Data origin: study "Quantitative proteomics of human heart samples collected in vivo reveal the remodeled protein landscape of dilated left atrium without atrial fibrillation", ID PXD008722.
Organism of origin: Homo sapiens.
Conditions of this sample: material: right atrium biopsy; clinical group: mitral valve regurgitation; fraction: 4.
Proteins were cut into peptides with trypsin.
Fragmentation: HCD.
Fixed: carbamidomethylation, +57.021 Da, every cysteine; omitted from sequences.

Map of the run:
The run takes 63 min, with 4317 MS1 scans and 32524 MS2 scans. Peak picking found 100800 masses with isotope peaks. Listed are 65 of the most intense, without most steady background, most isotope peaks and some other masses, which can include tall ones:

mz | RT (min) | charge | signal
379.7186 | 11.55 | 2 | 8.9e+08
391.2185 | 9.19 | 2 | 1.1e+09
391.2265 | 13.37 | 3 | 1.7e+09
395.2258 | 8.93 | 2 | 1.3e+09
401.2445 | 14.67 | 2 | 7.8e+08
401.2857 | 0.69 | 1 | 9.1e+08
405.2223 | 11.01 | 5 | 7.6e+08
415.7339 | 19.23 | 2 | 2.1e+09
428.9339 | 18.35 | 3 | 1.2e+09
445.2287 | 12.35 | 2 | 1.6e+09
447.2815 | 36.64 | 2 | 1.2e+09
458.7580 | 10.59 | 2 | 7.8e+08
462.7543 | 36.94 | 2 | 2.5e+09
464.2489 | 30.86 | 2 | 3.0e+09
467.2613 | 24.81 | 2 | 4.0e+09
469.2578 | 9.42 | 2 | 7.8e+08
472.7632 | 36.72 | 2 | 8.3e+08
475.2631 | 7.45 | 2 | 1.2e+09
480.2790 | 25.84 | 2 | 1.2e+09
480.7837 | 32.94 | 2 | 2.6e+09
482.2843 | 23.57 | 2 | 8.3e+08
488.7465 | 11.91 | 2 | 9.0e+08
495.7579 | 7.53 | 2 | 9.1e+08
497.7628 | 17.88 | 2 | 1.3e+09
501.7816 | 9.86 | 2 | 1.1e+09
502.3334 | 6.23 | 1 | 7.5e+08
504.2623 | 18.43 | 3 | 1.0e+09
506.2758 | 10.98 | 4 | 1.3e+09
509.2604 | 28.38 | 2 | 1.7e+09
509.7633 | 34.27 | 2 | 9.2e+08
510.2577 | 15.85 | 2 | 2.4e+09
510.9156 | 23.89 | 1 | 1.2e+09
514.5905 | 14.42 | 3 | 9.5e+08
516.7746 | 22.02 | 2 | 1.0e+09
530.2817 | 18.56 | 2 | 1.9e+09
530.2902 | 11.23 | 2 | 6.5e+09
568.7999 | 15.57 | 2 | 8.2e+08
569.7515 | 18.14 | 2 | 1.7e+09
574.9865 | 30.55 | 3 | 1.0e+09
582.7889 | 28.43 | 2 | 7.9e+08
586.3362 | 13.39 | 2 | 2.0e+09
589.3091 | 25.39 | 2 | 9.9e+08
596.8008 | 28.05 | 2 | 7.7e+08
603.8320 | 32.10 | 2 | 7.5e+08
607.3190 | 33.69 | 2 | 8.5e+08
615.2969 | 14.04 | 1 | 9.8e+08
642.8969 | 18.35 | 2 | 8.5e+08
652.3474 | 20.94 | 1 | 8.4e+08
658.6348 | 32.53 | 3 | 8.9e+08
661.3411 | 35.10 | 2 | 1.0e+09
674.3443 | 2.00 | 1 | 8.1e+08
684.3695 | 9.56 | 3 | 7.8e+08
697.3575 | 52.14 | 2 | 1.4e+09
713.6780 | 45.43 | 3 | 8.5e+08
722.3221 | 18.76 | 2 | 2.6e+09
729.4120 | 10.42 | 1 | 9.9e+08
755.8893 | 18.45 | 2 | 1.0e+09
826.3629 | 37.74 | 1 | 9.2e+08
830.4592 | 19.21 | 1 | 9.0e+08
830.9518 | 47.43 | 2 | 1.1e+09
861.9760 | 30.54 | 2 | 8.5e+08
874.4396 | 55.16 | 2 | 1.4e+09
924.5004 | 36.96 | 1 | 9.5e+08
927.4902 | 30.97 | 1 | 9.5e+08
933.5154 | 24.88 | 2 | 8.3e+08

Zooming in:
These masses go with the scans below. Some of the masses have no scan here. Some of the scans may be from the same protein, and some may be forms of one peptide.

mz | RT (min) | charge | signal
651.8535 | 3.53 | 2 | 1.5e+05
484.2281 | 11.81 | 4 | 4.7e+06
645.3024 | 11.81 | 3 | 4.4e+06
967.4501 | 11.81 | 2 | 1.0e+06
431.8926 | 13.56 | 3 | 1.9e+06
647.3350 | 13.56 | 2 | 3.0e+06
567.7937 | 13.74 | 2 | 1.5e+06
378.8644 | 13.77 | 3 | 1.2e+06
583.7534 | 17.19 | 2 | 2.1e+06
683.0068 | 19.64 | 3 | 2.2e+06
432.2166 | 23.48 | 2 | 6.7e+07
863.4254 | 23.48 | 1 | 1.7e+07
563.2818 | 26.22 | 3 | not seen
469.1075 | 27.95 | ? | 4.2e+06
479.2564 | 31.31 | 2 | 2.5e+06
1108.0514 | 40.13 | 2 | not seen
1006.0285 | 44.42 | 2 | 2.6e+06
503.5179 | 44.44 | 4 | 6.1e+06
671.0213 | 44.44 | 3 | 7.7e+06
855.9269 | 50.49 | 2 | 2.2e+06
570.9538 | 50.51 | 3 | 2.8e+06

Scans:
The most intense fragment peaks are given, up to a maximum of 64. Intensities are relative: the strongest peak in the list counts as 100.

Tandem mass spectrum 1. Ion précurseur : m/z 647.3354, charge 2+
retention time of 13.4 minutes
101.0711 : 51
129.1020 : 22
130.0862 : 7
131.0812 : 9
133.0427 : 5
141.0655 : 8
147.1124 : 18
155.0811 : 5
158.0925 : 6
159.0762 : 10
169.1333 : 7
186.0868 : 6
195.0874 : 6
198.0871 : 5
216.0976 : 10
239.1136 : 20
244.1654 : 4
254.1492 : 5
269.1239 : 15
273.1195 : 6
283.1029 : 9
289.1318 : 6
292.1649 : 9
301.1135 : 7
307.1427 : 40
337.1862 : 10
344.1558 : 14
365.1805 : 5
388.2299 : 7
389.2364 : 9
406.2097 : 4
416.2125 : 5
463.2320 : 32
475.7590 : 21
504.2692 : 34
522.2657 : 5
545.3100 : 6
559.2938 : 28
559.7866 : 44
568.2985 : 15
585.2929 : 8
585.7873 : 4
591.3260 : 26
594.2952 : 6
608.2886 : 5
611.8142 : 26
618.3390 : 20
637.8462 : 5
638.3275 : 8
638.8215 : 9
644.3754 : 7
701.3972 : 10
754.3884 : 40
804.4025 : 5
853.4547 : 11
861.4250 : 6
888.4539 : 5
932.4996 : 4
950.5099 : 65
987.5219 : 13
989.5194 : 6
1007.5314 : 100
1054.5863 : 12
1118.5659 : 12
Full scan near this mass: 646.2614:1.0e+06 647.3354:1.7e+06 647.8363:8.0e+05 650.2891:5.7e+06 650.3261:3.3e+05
Call: ASQGPVYKGVCK 0.99
Source protein: Calcium-regulated heat-stable protein 1 (CARHSP1, Q9Y2V2)
What each peak is:
  101.0711 Imm-Q
  129.1020 y1-H2O
  130.0862 y1-NH3
  131.0812 a2
  133.0427 Imm-C(cam)
  141.0655 b2-H2O
  147.1124 y1
  155.0811 internal GP
  158.0925 internal QG-CO
  159.0762 b2
  186.0868 internal QG
  198.0871 internal SQ-H2O
  216.0976 internal SQ
  254.1492 internal GPV
  269.1239 b3-H2O
  273.1195 internal SQG
  289.1318 y2-H2O
  292.1649 internal YK
  307.1427 y2
  344.1558 b4
  406.2097 y3
  463.2320 y4
  475.7590 y8^2+
  504.2692 y9^2+
  522.2657 b6-H2O
  545.3100 internal PVYKG
  559.7866 y10-NH3^2+
  568.2985 y10^2+
  591.3260 y5
  611.8142 y11^2+
  638.3275 p-H2O^2+
  638.8215 p-NH3^2+
  644.3754 internal PVYKGV
  754.3884 y6
  853.4547 y7
  888.4539 b9
  950.5099 y8
  987.5219 b10
  1007.5314 y9
  1118.5659 y10-NH3

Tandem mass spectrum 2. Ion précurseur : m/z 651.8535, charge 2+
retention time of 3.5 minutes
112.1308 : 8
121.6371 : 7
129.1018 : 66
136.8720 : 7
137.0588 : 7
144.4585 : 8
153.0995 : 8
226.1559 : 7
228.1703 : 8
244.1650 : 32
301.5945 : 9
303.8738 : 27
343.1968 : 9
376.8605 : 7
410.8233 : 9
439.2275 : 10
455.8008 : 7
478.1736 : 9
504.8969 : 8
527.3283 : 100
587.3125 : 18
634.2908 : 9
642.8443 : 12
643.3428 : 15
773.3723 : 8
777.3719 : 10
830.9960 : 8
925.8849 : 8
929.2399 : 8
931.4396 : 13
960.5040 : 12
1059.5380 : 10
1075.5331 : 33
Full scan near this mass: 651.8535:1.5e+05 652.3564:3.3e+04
Call: KVDGGGTSAASKPK 0.90
Source protein: Protein GPR108 (GPR108, Q9NPR9)
What each peak is:
  129.1018 y1-H2O
  226.1559 y2-H2O
  228.1703 b2
  244.1650 y2
  343.1968 b3
  439.2275 b5-H2O
  642.8443 p-H2O^2+
  643.3428 p-NH3^2+
  773.3723 b9
  931.4396 b11
  960.5040 y11
  1059.5380 b12
  1075.5331 y12

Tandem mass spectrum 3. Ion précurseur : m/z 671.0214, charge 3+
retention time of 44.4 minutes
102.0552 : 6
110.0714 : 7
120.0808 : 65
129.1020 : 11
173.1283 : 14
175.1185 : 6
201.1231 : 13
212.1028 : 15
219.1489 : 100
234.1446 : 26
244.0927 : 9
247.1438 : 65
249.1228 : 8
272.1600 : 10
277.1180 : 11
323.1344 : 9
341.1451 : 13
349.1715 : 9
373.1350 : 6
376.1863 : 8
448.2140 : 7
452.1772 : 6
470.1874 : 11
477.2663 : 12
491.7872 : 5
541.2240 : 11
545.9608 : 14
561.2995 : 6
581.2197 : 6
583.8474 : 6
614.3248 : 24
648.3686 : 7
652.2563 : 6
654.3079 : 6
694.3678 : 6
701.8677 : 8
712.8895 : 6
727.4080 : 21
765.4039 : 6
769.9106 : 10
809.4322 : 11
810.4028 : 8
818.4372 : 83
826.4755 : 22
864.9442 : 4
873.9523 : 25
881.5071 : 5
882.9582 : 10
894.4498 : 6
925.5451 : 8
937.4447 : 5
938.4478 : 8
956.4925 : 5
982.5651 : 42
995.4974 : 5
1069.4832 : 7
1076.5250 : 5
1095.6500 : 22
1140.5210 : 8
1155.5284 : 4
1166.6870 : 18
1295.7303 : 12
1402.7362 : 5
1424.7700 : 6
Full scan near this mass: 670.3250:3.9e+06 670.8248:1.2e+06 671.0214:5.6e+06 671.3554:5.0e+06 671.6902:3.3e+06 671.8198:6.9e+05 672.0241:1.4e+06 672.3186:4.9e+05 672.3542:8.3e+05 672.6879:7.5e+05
Call: VFEPNEEALGVVLHKDSK 0.99
Source protein: Mitochondrial import inner membrane translocase subunit TIM44 (TIMM44, O43615)
What each peak is:
  102.0552 Imm-E
  110.0714 Imm-H
  120.0808 Imm-F
  129.1020 y1-H2O
  212.1028 internal PN
  219.1489 a2
  234.1446 y2
  244.0927 internal NE
  247.1438 b2
  249.1228 internal FE-CO
  277.1180 internal FE
  323.1344 internal EPN-H2O
  341.1451 internal EPN
  349.1715 y3
  373.1350 internal NEE
  376.1863 b3
  470.1874 internal EPNE
  477.2663 y4
  491.7872 y9^2+
  541.2240 internal PNEEA
  545.9608 y15^3+
  583.8474 y11^2+
  614.3248 y5
  648.3686 y12^2+
  654.3079 internal PNEEAL
  712.8895 y13^2+
  727.4080 y6
  769.9106 y14^2+
  809.4322 y15-H2O^2+
  818.4372 y15^2+
  826.4755 y7
  873.9523 y16-H2O^2+
  882.9582 y16^2+
  925.5451 y8
  956.4925 y17^2+
  982.5651 y9
  1069.4832 b10-NH3
  1095.6500 y10
  1166.6870 y11
  1295.7303 y12
  1424.7700 y13

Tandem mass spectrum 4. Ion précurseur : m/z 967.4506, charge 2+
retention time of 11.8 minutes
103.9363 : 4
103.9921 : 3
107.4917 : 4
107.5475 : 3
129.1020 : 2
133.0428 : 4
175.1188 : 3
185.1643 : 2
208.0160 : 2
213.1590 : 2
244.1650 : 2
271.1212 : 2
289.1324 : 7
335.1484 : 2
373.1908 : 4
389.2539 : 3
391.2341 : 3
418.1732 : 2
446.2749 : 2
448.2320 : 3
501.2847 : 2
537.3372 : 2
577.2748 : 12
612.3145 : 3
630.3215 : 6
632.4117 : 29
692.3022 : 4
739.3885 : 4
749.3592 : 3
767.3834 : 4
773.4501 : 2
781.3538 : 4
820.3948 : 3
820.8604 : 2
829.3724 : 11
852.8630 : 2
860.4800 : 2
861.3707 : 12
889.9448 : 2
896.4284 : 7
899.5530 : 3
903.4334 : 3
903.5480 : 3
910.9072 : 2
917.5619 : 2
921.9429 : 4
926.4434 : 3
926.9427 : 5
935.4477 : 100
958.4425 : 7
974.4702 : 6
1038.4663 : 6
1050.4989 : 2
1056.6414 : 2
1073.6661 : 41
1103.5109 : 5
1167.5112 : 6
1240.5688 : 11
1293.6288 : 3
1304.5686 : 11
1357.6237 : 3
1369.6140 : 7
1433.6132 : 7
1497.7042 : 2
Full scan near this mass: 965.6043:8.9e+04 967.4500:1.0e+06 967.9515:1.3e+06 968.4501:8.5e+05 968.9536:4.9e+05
Call: LVCKEHEAM(ox)KDELCR 0.99
Source protein: Microfibrillar-associated protein 5 (MFAP5, Q13361)
What each peak is:
  133.0428 Imm-C(cam)
  175.1188 y1
  185.1643 a2
  213.1590 b2
  335.1484 y2
  373.1908 b3
  418.1732 internal CKE
  448.2320 y3
  501.2847 b4
  577.2748 y4
  612.3145 b5-H2O
  630.3215 b5
  692.3022 y5
  739.3885 a6
  749.3592 y12-CH4SO^2+
  767.3834 b6
  781.3538 y12^2+
  820.3948 y6
  829.3724 y13-CH4SO^2+
  852.8630 y13-NH3^2+
  861.3707 y13^2+
  896.4284 b7
  903.4334 y7-CH4SO
  910.9072 y14^2+
  935.4477 p-CH4SO^2+
  958.4425 p-H2O^2+
  974.4702 y8-CH4SO
  1038.4663 y8
  1050.4989 b9-CH4SO
  1103.5109 y9-CH4SO
  1167.5112 y9
  1240.5688 y10-CH4SO
  1293.6288 b11-CH4SO
  1304.5686 y10
  1357.6237 b11
  1369.6140 y11-CH4SO
  1433.6132 y11
  1497.7042 y12-CH4SO

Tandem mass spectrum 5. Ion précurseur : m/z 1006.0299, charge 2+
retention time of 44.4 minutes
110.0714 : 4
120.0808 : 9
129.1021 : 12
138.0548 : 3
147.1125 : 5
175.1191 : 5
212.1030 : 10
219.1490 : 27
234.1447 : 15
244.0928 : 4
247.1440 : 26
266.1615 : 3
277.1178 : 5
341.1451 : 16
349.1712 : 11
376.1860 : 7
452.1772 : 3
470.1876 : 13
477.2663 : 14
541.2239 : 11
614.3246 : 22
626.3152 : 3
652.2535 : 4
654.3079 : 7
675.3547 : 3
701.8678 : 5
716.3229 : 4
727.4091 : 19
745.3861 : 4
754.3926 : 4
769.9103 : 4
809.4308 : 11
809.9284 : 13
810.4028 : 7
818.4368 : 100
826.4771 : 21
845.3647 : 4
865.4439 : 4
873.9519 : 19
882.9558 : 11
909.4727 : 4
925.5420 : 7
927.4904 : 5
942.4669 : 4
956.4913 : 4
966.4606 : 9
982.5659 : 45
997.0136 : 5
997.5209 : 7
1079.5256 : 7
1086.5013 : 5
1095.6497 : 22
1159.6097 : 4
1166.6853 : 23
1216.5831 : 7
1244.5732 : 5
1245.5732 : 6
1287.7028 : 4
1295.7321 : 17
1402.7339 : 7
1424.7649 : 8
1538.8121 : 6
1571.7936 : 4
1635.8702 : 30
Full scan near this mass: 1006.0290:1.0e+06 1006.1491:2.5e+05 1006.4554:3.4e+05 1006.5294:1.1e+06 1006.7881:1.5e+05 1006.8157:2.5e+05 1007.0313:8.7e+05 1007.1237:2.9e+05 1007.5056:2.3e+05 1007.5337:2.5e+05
Same neutral mass as scan 3, in a different charge state and at about the same time. Recurring here: scan 3's y10, y11, y12, y13, y14^2+, y15^2+, y16^2+ and y17^2+.
Call: VFEPNEEALGVVLHKDSK 0.99
Source protein: Mitochondrial import inner membrane translocase subunit TIM44 (TIMM44, O43615)
What each peak is:
  110.0714 Imm-H
  120.0808 Imm-F
  129.1021 y1-H2O
  147.1125 y1
  212.1030 internal PN
  219.1490 a2
  234.1447 y2
  244.0928 internal NE
  247.1440 b2
  266.1615 internal HK
  277.1178 internal FE
  341.1451 internal EPN
  349.1712 y3
  376.1860 b3
  470.1876 internal EPNE
  477.2663 y4
  541.2239 internal PNEEA
  614.3246 y5
  654.3079 internal PNEEAL
  716.3229 b6
  727.4091 y6
  769.9103 y14^2+
  809.4308 y15-H2O^2+
  809.9284 y15-NH3^2+
  818.4368 y15^2+
  826.4771 y7
  845.3647 b7
  873.9519 y16-H2O^2+
  882.9558 y16^2+
  925.5420 y8
  956.4913 y17^2+
  982.5659 y9
  997.0136 p-H2O^2+
  997.5209 p-NH3^2+
  1086.5013 b10
  1095.6497 y10
  1166.6853 y11
  1295.7321 y12
  1424.7649 y13
  1538.8121 y14
  1635.8702 y15

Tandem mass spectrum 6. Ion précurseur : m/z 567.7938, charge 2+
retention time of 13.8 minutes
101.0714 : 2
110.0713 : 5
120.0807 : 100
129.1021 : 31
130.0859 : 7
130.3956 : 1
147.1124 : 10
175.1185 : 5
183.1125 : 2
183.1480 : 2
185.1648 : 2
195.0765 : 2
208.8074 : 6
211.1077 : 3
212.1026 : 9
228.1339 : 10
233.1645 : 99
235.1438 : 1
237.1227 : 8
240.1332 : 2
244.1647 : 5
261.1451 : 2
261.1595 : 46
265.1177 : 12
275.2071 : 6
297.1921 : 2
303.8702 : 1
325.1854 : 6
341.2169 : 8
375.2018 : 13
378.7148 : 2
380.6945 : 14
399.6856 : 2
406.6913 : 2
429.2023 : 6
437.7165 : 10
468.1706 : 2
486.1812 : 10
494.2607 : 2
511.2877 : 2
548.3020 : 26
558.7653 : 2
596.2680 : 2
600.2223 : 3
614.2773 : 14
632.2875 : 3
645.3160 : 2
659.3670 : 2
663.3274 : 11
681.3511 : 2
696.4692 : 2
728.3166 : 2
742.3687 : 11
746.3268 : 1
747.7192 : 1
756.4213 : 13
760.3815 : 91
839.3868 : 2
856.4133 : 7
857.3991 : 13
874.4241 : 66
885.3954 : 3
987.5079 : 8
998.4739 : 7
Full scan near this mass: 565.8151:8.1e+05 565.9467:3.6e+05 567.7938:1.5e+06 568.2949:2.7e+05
Call: FLNPDGSEKK 0.99
Source protein: Prostacyclin synthase (PTGIS, Q16647)
What each peak is:
  120.0807 Imm-F
  129.1021 y1-H2O
  130.0859 y1-NH3
  147.1124 y1
  212.1026 internal NP
  228.1339 internal LN
  233.1645 a2
  261.1595 b2
  275.2071 y2
  325.1854 internal LNP
  375.2018 b3
  380.6945 y7^2+
  429.2023 y8-NH3^2+
  437.7165 y8^2+
  486.1812 internal PDGSE
  494.2607 y9^2+
  548.3020 y5
  614.2773 internal PDGSEK
  645.3160 y6-H2O
  663.3274 y6
  742.3687 y7-H2O
  760.3815 y7
  856.4133 y8-H2O
  857.3991 y8-NH3
  874.4241 y8
  987.5079 y9

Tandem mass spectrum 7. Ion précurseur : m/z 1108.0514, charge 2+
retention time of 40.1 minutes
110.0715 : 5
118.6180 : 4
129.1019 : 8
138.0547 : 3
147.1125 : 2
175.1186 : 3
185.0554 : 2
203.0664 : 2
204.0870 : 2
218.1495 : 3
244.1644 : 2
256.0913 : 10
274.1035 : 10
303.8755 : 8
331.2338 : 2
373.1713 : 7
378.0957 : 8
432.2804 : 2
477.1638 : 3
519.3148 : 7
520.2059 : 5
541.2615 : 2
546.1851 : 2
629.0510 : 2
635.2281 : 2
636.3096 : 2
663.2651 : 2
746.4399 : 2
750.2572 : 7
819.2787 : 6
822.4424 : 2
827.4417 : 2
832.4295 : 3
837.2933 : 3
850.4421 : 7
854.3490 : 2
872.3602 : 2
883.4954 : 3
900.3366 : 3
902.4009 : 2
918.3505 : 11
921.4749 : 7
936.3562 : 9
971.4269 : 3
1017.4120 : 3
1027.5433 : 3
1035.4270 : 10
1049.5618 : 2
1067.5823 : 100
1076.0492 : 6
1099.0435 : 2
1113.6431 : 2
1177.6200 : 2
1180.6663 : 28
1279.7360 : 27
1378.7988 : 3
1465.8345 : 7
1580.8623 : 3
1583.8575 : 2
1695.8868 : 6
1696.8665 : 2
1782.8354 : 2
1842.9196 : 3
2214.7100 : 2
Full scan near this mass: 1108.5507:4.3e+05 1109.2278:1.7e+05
Call: DSAVM(ox)DDSVVIPSHQVSTLAK 0.99
Source protein: Ankyrin-2 (ANK2, Q01484)
What each peak is:
  110.0715 Imm-H
  129.1019 y1-H2O
  147.1125 y1
  185.0554 b2-H2O
  203.0664 b2
  218.1495 y2
  256.0913 b3-H2O
  274.1035 b3
  331.2338 y3
  373.1713 b4
  378.0957 internal M(ox)DD
  432.2804 y4
  477.1638 internal VM(ox)DD
  519.3148 y5
  520.2059 b5
  635.2281 b6
  636.3096 internal PSHQVS
  746.4399 y7
  750.2572 b7
  819.2787 b8-H2O
  837.2933 b8
  872.3602 b9-CH4SO
  883.4954 y8
  918.3505 b9-H2O
  936.3562 b9
  971.4269 b10-CH4SO
  1017.4120 b10-H2O
  1035.4270 b10
  1067.5823 y10
  1076.0492 p-CH4SO^2+
  1099.0435 p-H2O^2+
  1180.6663 y11
  1279.7360 y12
  1378.7988 y13
  1465.8345 y14
  1580.8623 y15
  1695.8868 y16
  1842.9196 y17

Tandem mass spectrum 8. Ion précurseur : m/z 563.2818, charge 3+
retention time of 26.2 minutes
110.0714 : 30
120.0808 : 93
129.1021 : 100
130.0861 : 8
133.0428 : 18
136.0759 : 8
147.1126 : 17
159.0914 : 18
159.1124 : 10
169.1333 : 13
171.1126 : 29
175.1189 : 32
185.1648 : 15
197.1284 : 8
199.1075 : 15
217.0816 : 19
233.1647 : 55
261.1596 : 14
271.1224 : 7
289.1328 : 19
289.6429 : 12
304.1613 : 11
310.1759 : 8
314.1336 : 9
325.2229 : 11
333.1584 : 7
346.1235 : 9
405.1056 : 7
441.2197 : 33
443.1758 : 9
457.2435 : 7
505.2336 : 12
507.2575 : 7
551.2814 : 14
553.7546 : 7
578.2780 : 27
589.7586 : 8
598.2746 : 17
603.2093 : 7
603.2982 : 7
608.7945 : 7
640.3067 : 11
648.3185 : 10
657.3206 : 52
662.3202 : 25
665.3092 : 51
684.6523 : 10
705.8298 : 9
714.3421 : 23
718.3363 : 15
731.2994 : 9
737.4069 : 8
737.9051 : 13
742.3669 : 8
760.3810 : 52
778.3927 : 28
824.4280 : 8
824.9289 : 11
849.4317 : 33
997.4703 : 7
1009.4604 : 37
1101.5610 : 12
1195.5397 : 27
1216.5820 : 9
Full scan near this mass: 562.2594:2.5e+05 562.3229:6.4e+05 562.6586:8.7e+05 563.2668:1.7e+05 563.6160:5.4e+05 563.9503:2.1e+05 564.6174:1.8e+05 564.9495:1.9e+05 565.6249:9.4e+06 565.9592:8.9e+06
Compared with scan 6, the neutral mass is about 553.25 Da heavier. Recurring here: that scan's b2 and y1. Shifted by that mass, divided by the ion's charge: scan 6's y5 to 1101.5610 (y9 here), y6 to 1216.5820 (y10 here), y7^2+ to 657.3206 (y11^2+ here), y8^2+ to 714.3421 (y12^2+ here).
Call: FLNPDGSEKKDFYK 0.99
Source protein: Prostacyclin synthase (PTGIS, Q16647)
What each peak is:
  120.0808 Imm-F
  129.1021 y1-H2O
  130.0861 y1-NH3
  136.0759 Imm-Y
  147.1126 y1
  233.1647 a2
  261.1596 b2
  310.1759 y2
  457.2435 y3
  551.2814 y9^2+
  608.7945 y10^2+
  648.3185 y11-H2O^2+
  657.3206 y11^2+
  705.8298 y12-NH3^2+
  714.3421 y12^2+
  1101.5610 y9
  1216.5820 y10

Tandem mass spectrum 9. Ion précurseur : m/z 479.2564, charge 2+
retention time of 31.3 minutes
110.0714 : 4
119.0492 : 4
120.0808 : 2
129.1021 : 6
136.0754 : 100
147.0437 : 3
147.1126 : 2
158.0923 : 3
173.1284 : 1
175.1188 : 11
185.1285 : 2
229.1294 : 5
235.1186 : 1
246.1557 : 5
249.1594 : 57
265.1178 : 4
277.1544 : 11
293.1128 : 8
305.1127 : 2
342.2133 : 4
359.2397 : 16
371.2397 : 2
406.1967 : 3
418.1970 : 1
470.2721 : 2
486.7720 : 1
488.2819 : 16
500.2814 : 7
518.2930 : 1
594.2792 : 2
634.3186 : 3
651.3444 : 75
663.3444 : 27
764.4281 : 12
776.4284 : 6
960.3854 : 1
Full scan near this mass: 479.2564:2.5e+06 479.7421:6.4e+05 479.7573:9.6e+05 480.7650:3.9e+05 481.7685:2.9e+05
Call: no reliable match

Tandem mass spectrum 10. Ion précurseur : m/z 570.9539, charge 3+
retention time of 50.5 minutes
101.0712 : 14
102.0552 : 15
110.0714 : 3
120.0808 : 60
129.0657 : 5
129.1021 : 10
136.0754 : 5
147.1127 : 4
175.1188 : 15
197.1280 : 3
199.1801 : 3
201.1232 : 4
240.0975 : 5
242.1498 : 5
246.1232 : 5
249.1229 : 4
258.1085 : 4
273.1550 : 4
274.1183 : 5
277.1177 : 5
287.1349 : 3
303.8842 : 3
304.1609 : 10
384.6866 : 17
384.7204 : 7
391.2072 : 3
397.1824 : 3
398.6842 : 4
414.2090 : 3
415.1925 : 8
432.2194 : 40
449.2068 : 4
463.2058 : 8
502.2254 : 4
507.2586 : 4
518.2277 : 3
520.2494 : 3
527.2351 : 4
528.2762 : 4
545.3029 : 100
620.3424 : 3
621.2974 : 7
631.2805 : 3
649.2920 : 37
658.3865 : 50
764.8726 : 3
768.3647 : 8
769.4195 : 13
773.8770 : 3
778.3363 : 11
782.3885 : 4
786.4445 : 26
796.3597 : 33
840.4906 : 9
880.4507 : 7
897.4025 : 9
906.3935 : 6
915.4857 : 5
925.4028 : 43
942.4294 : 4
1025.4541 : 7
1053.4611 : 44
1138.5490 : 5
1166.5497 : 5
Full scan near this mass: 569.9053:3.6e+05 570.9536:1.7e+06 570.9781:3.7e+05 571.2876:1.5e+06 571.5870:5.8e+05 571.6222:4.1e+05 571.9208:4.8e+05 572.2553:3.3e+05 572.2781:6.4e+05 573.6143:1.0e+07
Call: FSREEFEQILQER 0.99
Source protein: Rab-interacting lysosomal protein (RILP, Q96NA2)
What each peak is:
  101.0712 Imm-Q
  102.0552 Imm-E
  120.0808 Imm-F
  175.1188 y1
  240.0975 internal EQ-H2O
  242.1498 internal QI
  249.1229 internal EF-CO
  258.1085 internal EQ
  273.1550 y4^2+
  277.1177 internal EF
  287.1349 y2-NH3
  304.1609 y2
  384.7204 y6-H2O^2+
  391.2072 b3
  398.6842 b6^2+
  414.2090 y3-H2O
  415.1925 y3-NH3
  432.2194 y3
  463.2058 b7^2+
  502.2254 internal SREE
  518.2277 b8-H2O^2+
  520.2494 b4
  527.2351 b8^2+
  528.2762 y4-NH3
  545.3029 y4
  621.2974 a5
  631.2805 b5-H2O
  649.2920 b5
  658.3865 y5
  768.3647 a6
  769.4195 y6-NH3
  773.8770 y12-NH3^2+
  782.3885 y12^2+
  786.4445 y6
  796.3597 b6
  897.4025 a7
  915.4857 y7
  925.4028 b7
  1053.4611 b8
  1138.5490 a9
  1166.5497 b9

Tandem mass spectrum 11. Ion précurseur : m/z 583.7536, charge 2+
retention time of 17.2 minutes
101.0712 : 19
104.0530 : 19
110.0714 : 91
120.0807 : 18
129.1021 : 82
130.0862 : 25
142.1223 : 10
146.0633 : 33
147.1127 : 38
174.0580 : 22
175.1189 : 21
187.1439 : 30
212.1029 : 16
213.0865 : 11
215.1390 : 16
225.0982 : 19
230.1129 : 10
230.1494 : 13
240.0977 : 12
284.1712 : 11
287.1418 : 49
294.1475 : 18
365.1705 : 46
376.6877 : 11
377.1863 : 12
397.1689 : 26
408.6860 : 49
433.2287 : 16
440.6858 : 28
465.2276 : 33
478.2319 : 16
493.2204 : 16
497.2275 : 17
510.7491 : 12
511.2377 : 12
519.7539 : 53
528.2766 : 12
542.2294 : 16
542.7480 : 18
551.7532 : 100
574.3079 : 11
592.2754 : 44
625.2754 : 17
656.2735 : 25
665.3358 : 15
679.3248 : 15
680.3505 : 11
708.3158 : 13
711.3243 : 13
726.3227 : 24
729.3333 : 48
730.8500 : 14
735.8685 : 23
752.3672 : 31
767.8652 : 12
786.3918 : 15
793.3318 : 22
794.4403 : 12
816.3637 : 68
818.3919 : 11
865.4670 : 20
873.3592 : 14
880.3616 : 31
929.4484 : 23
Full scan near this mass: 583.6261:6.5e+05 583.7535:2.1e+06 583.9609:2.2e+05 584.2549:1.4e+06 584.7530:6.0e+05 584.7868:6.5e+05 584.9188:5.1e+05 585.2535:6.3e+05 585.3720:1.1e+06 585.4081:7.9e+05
Call: (ac)-MLSHNTM(ox)M(ox)K 0.99
Source protein: Myozenin-2 (MYOZ2, Q9NPC6)
What each peak is:
  104.0530 Imm-M
  110.0714 Imm-H
  129.1021 y1-H2O
  130.0862 y1-NH3
  146.0633 a1
  147.1127 y1
  174.0580 b1
  230.1494 y2-CH4SO
  287.1418 b2
  294.1475 y2
  365.1705 y6-CH4SO^2+
  377.1863 y3-CH4SO
  397.1689 y6^2+
  408.6860 y7-CH4SO^2+
  440.6858 y7^2+
  465.2276 y8-CH4SO^2+
  478.2319 y4-CH4SO
  493.2204 b4-H2O
  497.2275 y8^2+
  511.2377 b4
  542.2294 y4
  551.7532 p-CH4SO^2+
  592.2754 y5-CH4SO
  625.2754 b5
  656.2735 y5
  708.3158 b6-H2O
  726.3227 b6
  729.3333 y6-CH4SO
  793.3318 y6
  816.3637 y7-CH4SO
  873.3592 b7
  880.3616 y7
  929.4484 y8-CH4SO

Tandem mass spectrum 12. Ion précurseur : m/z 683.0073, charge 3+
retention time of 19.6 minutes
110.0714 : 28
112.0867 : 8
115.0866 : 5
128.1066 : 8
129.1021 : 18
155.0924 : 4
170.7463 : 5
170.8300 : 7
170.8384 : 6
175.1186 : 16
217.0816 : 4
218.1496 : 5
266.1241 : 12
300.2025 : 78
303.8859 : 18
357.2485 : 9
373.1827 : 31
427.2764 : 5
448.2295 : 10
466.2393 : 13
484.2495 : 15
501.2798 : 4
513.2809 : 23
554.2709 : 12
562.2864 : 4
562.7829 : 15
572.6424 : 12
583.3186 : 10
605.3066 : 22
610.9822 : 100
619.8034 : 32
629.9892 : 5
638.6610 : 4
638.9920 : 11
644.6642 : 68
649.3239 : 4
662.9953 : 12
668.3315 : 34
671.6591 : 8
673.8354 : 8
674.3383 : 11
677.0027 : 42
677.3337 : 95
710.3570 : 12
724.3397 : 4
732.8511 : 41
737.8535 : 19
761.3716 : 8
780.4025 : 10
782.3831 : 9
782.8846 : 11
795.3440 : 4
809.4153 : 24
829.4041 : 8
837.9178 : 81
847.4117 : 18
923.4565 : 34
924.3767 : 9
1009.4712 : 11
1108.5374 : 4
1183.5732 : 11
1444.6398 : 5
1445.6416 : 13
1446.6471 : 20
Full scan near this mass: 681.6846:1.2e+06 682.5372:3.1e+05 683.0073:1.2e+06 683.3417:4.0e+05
Call: TDRPLPENPYHSRPRPD 0.90
Source protein: NADH dehydrogenase [ubiquinone] 1 alpha subcomplex subunit 8 (NDUFA8, P51970)
What each peak is:
  110.0714 Imm-H
  112.0867 Imm-R-NH3
  217.0816 b2
  373.1827 b3
  466.2393 y4-H2O
  484.2495 y4
  554.2709 y9-NH3^2+
  562.7829 y9^2+
  583.3186 b5
  610.9822 y15^3+
  619.8034 y10^2+
  649.3239 y16^3+
  677.0027 p-H2O^3+
  677.3337 p-NH3^3+
  710.3570 y6-NH3
  724.3397 y12-NH3^2+
  732.8511 y12^2+
  782.3831 b13^2+
  782.8846 b13^2+ isotope
  809.4153 b7
  829.4041 y14-NH3^2+
  837.9178 y14^2+
  847.4117 y7-NH3
  923.4565 b8
  1183.5732 b10

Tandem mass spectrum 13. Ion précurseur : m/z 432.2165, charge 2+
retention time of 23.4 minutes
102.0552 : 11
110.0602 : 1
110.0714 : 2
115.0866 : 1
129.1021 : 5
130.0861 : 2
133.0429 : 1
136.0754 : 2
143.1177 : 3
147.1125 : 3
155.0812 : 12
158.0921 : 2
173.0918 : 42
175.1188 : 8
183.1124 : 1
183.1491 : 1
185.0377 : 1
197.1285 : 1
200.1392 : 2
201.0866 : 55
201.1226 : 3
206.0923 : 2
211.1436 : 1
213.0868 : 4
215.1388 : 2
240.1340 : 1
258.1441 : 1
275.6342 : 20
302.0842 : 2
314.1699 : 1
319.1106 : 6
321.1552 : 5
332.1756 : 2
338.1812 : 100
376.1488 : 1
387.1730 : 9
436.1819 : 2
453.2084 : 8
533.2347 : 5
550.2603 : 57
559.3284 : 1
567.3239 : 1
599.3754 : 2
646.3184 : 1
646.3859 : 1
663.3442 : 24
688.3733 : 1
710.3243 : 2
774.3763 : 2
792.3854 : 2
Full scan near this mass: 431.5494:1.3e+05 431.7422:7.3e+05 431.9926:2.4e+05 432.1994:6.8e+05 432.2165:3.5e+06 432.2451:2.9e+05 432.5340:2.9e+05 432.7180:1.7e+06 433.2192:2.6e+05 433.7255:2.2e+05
Call: AELPDYR 0.99
Source protein: Myozenin-2 (MYOZ2, Q9NPC6)
What each peak is:
  102.0552 Imm-E
  136.0754 Imm-Y
  158.0921 y1-NH3
  173.0918 a2
  175.1188 y1
  183.1491 internal LP-CO
  201.0866 b2
  211.1436 internal LP
  213.0868 internal PD
  275.6342 y4^2+
  314.1699 b3
  321.1552 y2-NH3
  332.1756 y5^2+
  338.1812 y2
  376.1488 internal PDY
  436.1819 y3-NH3
  453.2084 y3
  533.2347 y4-NH3
  550.2603 y4
  646.3184 y5-NH3
  663.3442 y5
  774.3763 y6-H2O
  792.3854 y6

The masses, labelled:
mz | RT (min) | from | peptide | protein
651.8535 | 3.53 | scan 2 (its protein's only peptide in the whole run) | KVDGGGTSAASKPK | GPR108 (rests on one peptide)
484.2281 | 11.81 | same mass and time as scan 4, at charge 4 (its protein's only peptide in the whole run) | LVCKEHEAM(ox)KDELCR | MFAP5 (rests on one peptide)
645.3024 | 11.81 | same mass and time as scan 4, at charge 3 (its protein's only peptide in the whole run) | LVCKEHEAM(ox)KDELCR | MFAP5 (rests on one peptide)
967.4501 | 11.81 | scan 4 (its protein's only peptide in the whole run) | LVCKEHEAM(ox)KDELCR | MFAP5 (rests on one peptide)
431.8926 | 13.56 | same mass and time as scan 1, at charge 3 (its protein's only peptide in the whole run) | ASQGPVYKGVCK | CARHSP1 (rests on one peptide)
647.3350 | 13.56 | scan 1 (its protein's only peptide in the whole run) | ASQGPVYKGVCK | CARHSP1 (rests on one peptide)
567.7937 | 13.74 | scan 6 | FLNPDGSEKK | PTGIS
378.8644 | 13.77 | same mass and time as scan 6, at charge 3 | FLNPDGSEKK | PTGIS
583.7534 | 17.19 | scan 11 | (ac)-MLSHNTM(ox)M(ox)K | MYOZ2
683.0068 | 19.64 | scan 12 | TDRPLPENPYHSRPRPD | NDUFA8
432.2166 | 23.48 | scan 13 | AELPDYR | MYOZ2
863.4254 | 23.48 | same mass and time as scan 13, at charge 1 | AELPDYR | MYOZ2
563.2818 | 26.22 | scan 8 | FLNPDGSEKKDFYK | PTGIS
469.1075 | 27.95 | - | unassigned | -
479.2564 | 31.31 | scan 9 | unassigned | -
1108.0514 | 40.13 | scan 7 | DSAVM(ox)DDSVVIPSHQVSTLAK | ANK2
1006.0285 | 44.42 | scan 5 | VFEPNEEALGVVLHKDSK | TIMM44
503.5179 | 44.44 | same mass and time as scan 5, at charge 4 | VFEPNEEALGVVLHKDSK | TIMM44
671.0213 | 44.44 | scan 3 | VFEPNEEALGVVLHKDSK | TIMM44
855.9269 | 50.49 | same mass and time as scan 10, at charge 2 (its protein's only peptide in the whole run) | FSREEFEQILQER | RILP (rests on one peptide)
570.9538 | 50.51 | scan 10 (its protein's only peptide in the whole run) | FSREEFEQILQER | RILP (rests on one peptide)

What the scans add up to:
- Scans 6 and 8: 2 peptides of Prostacyclin synthase (PTGIS, Q16647). These scans cover residues 409-422 of its 500 residues.
- Scans 11 and 13: 2 peptides of Myozenin-2 (MYOZ2, Q9NPC6). These scans cover residues 1-9 and 177-183 of its 264 residues.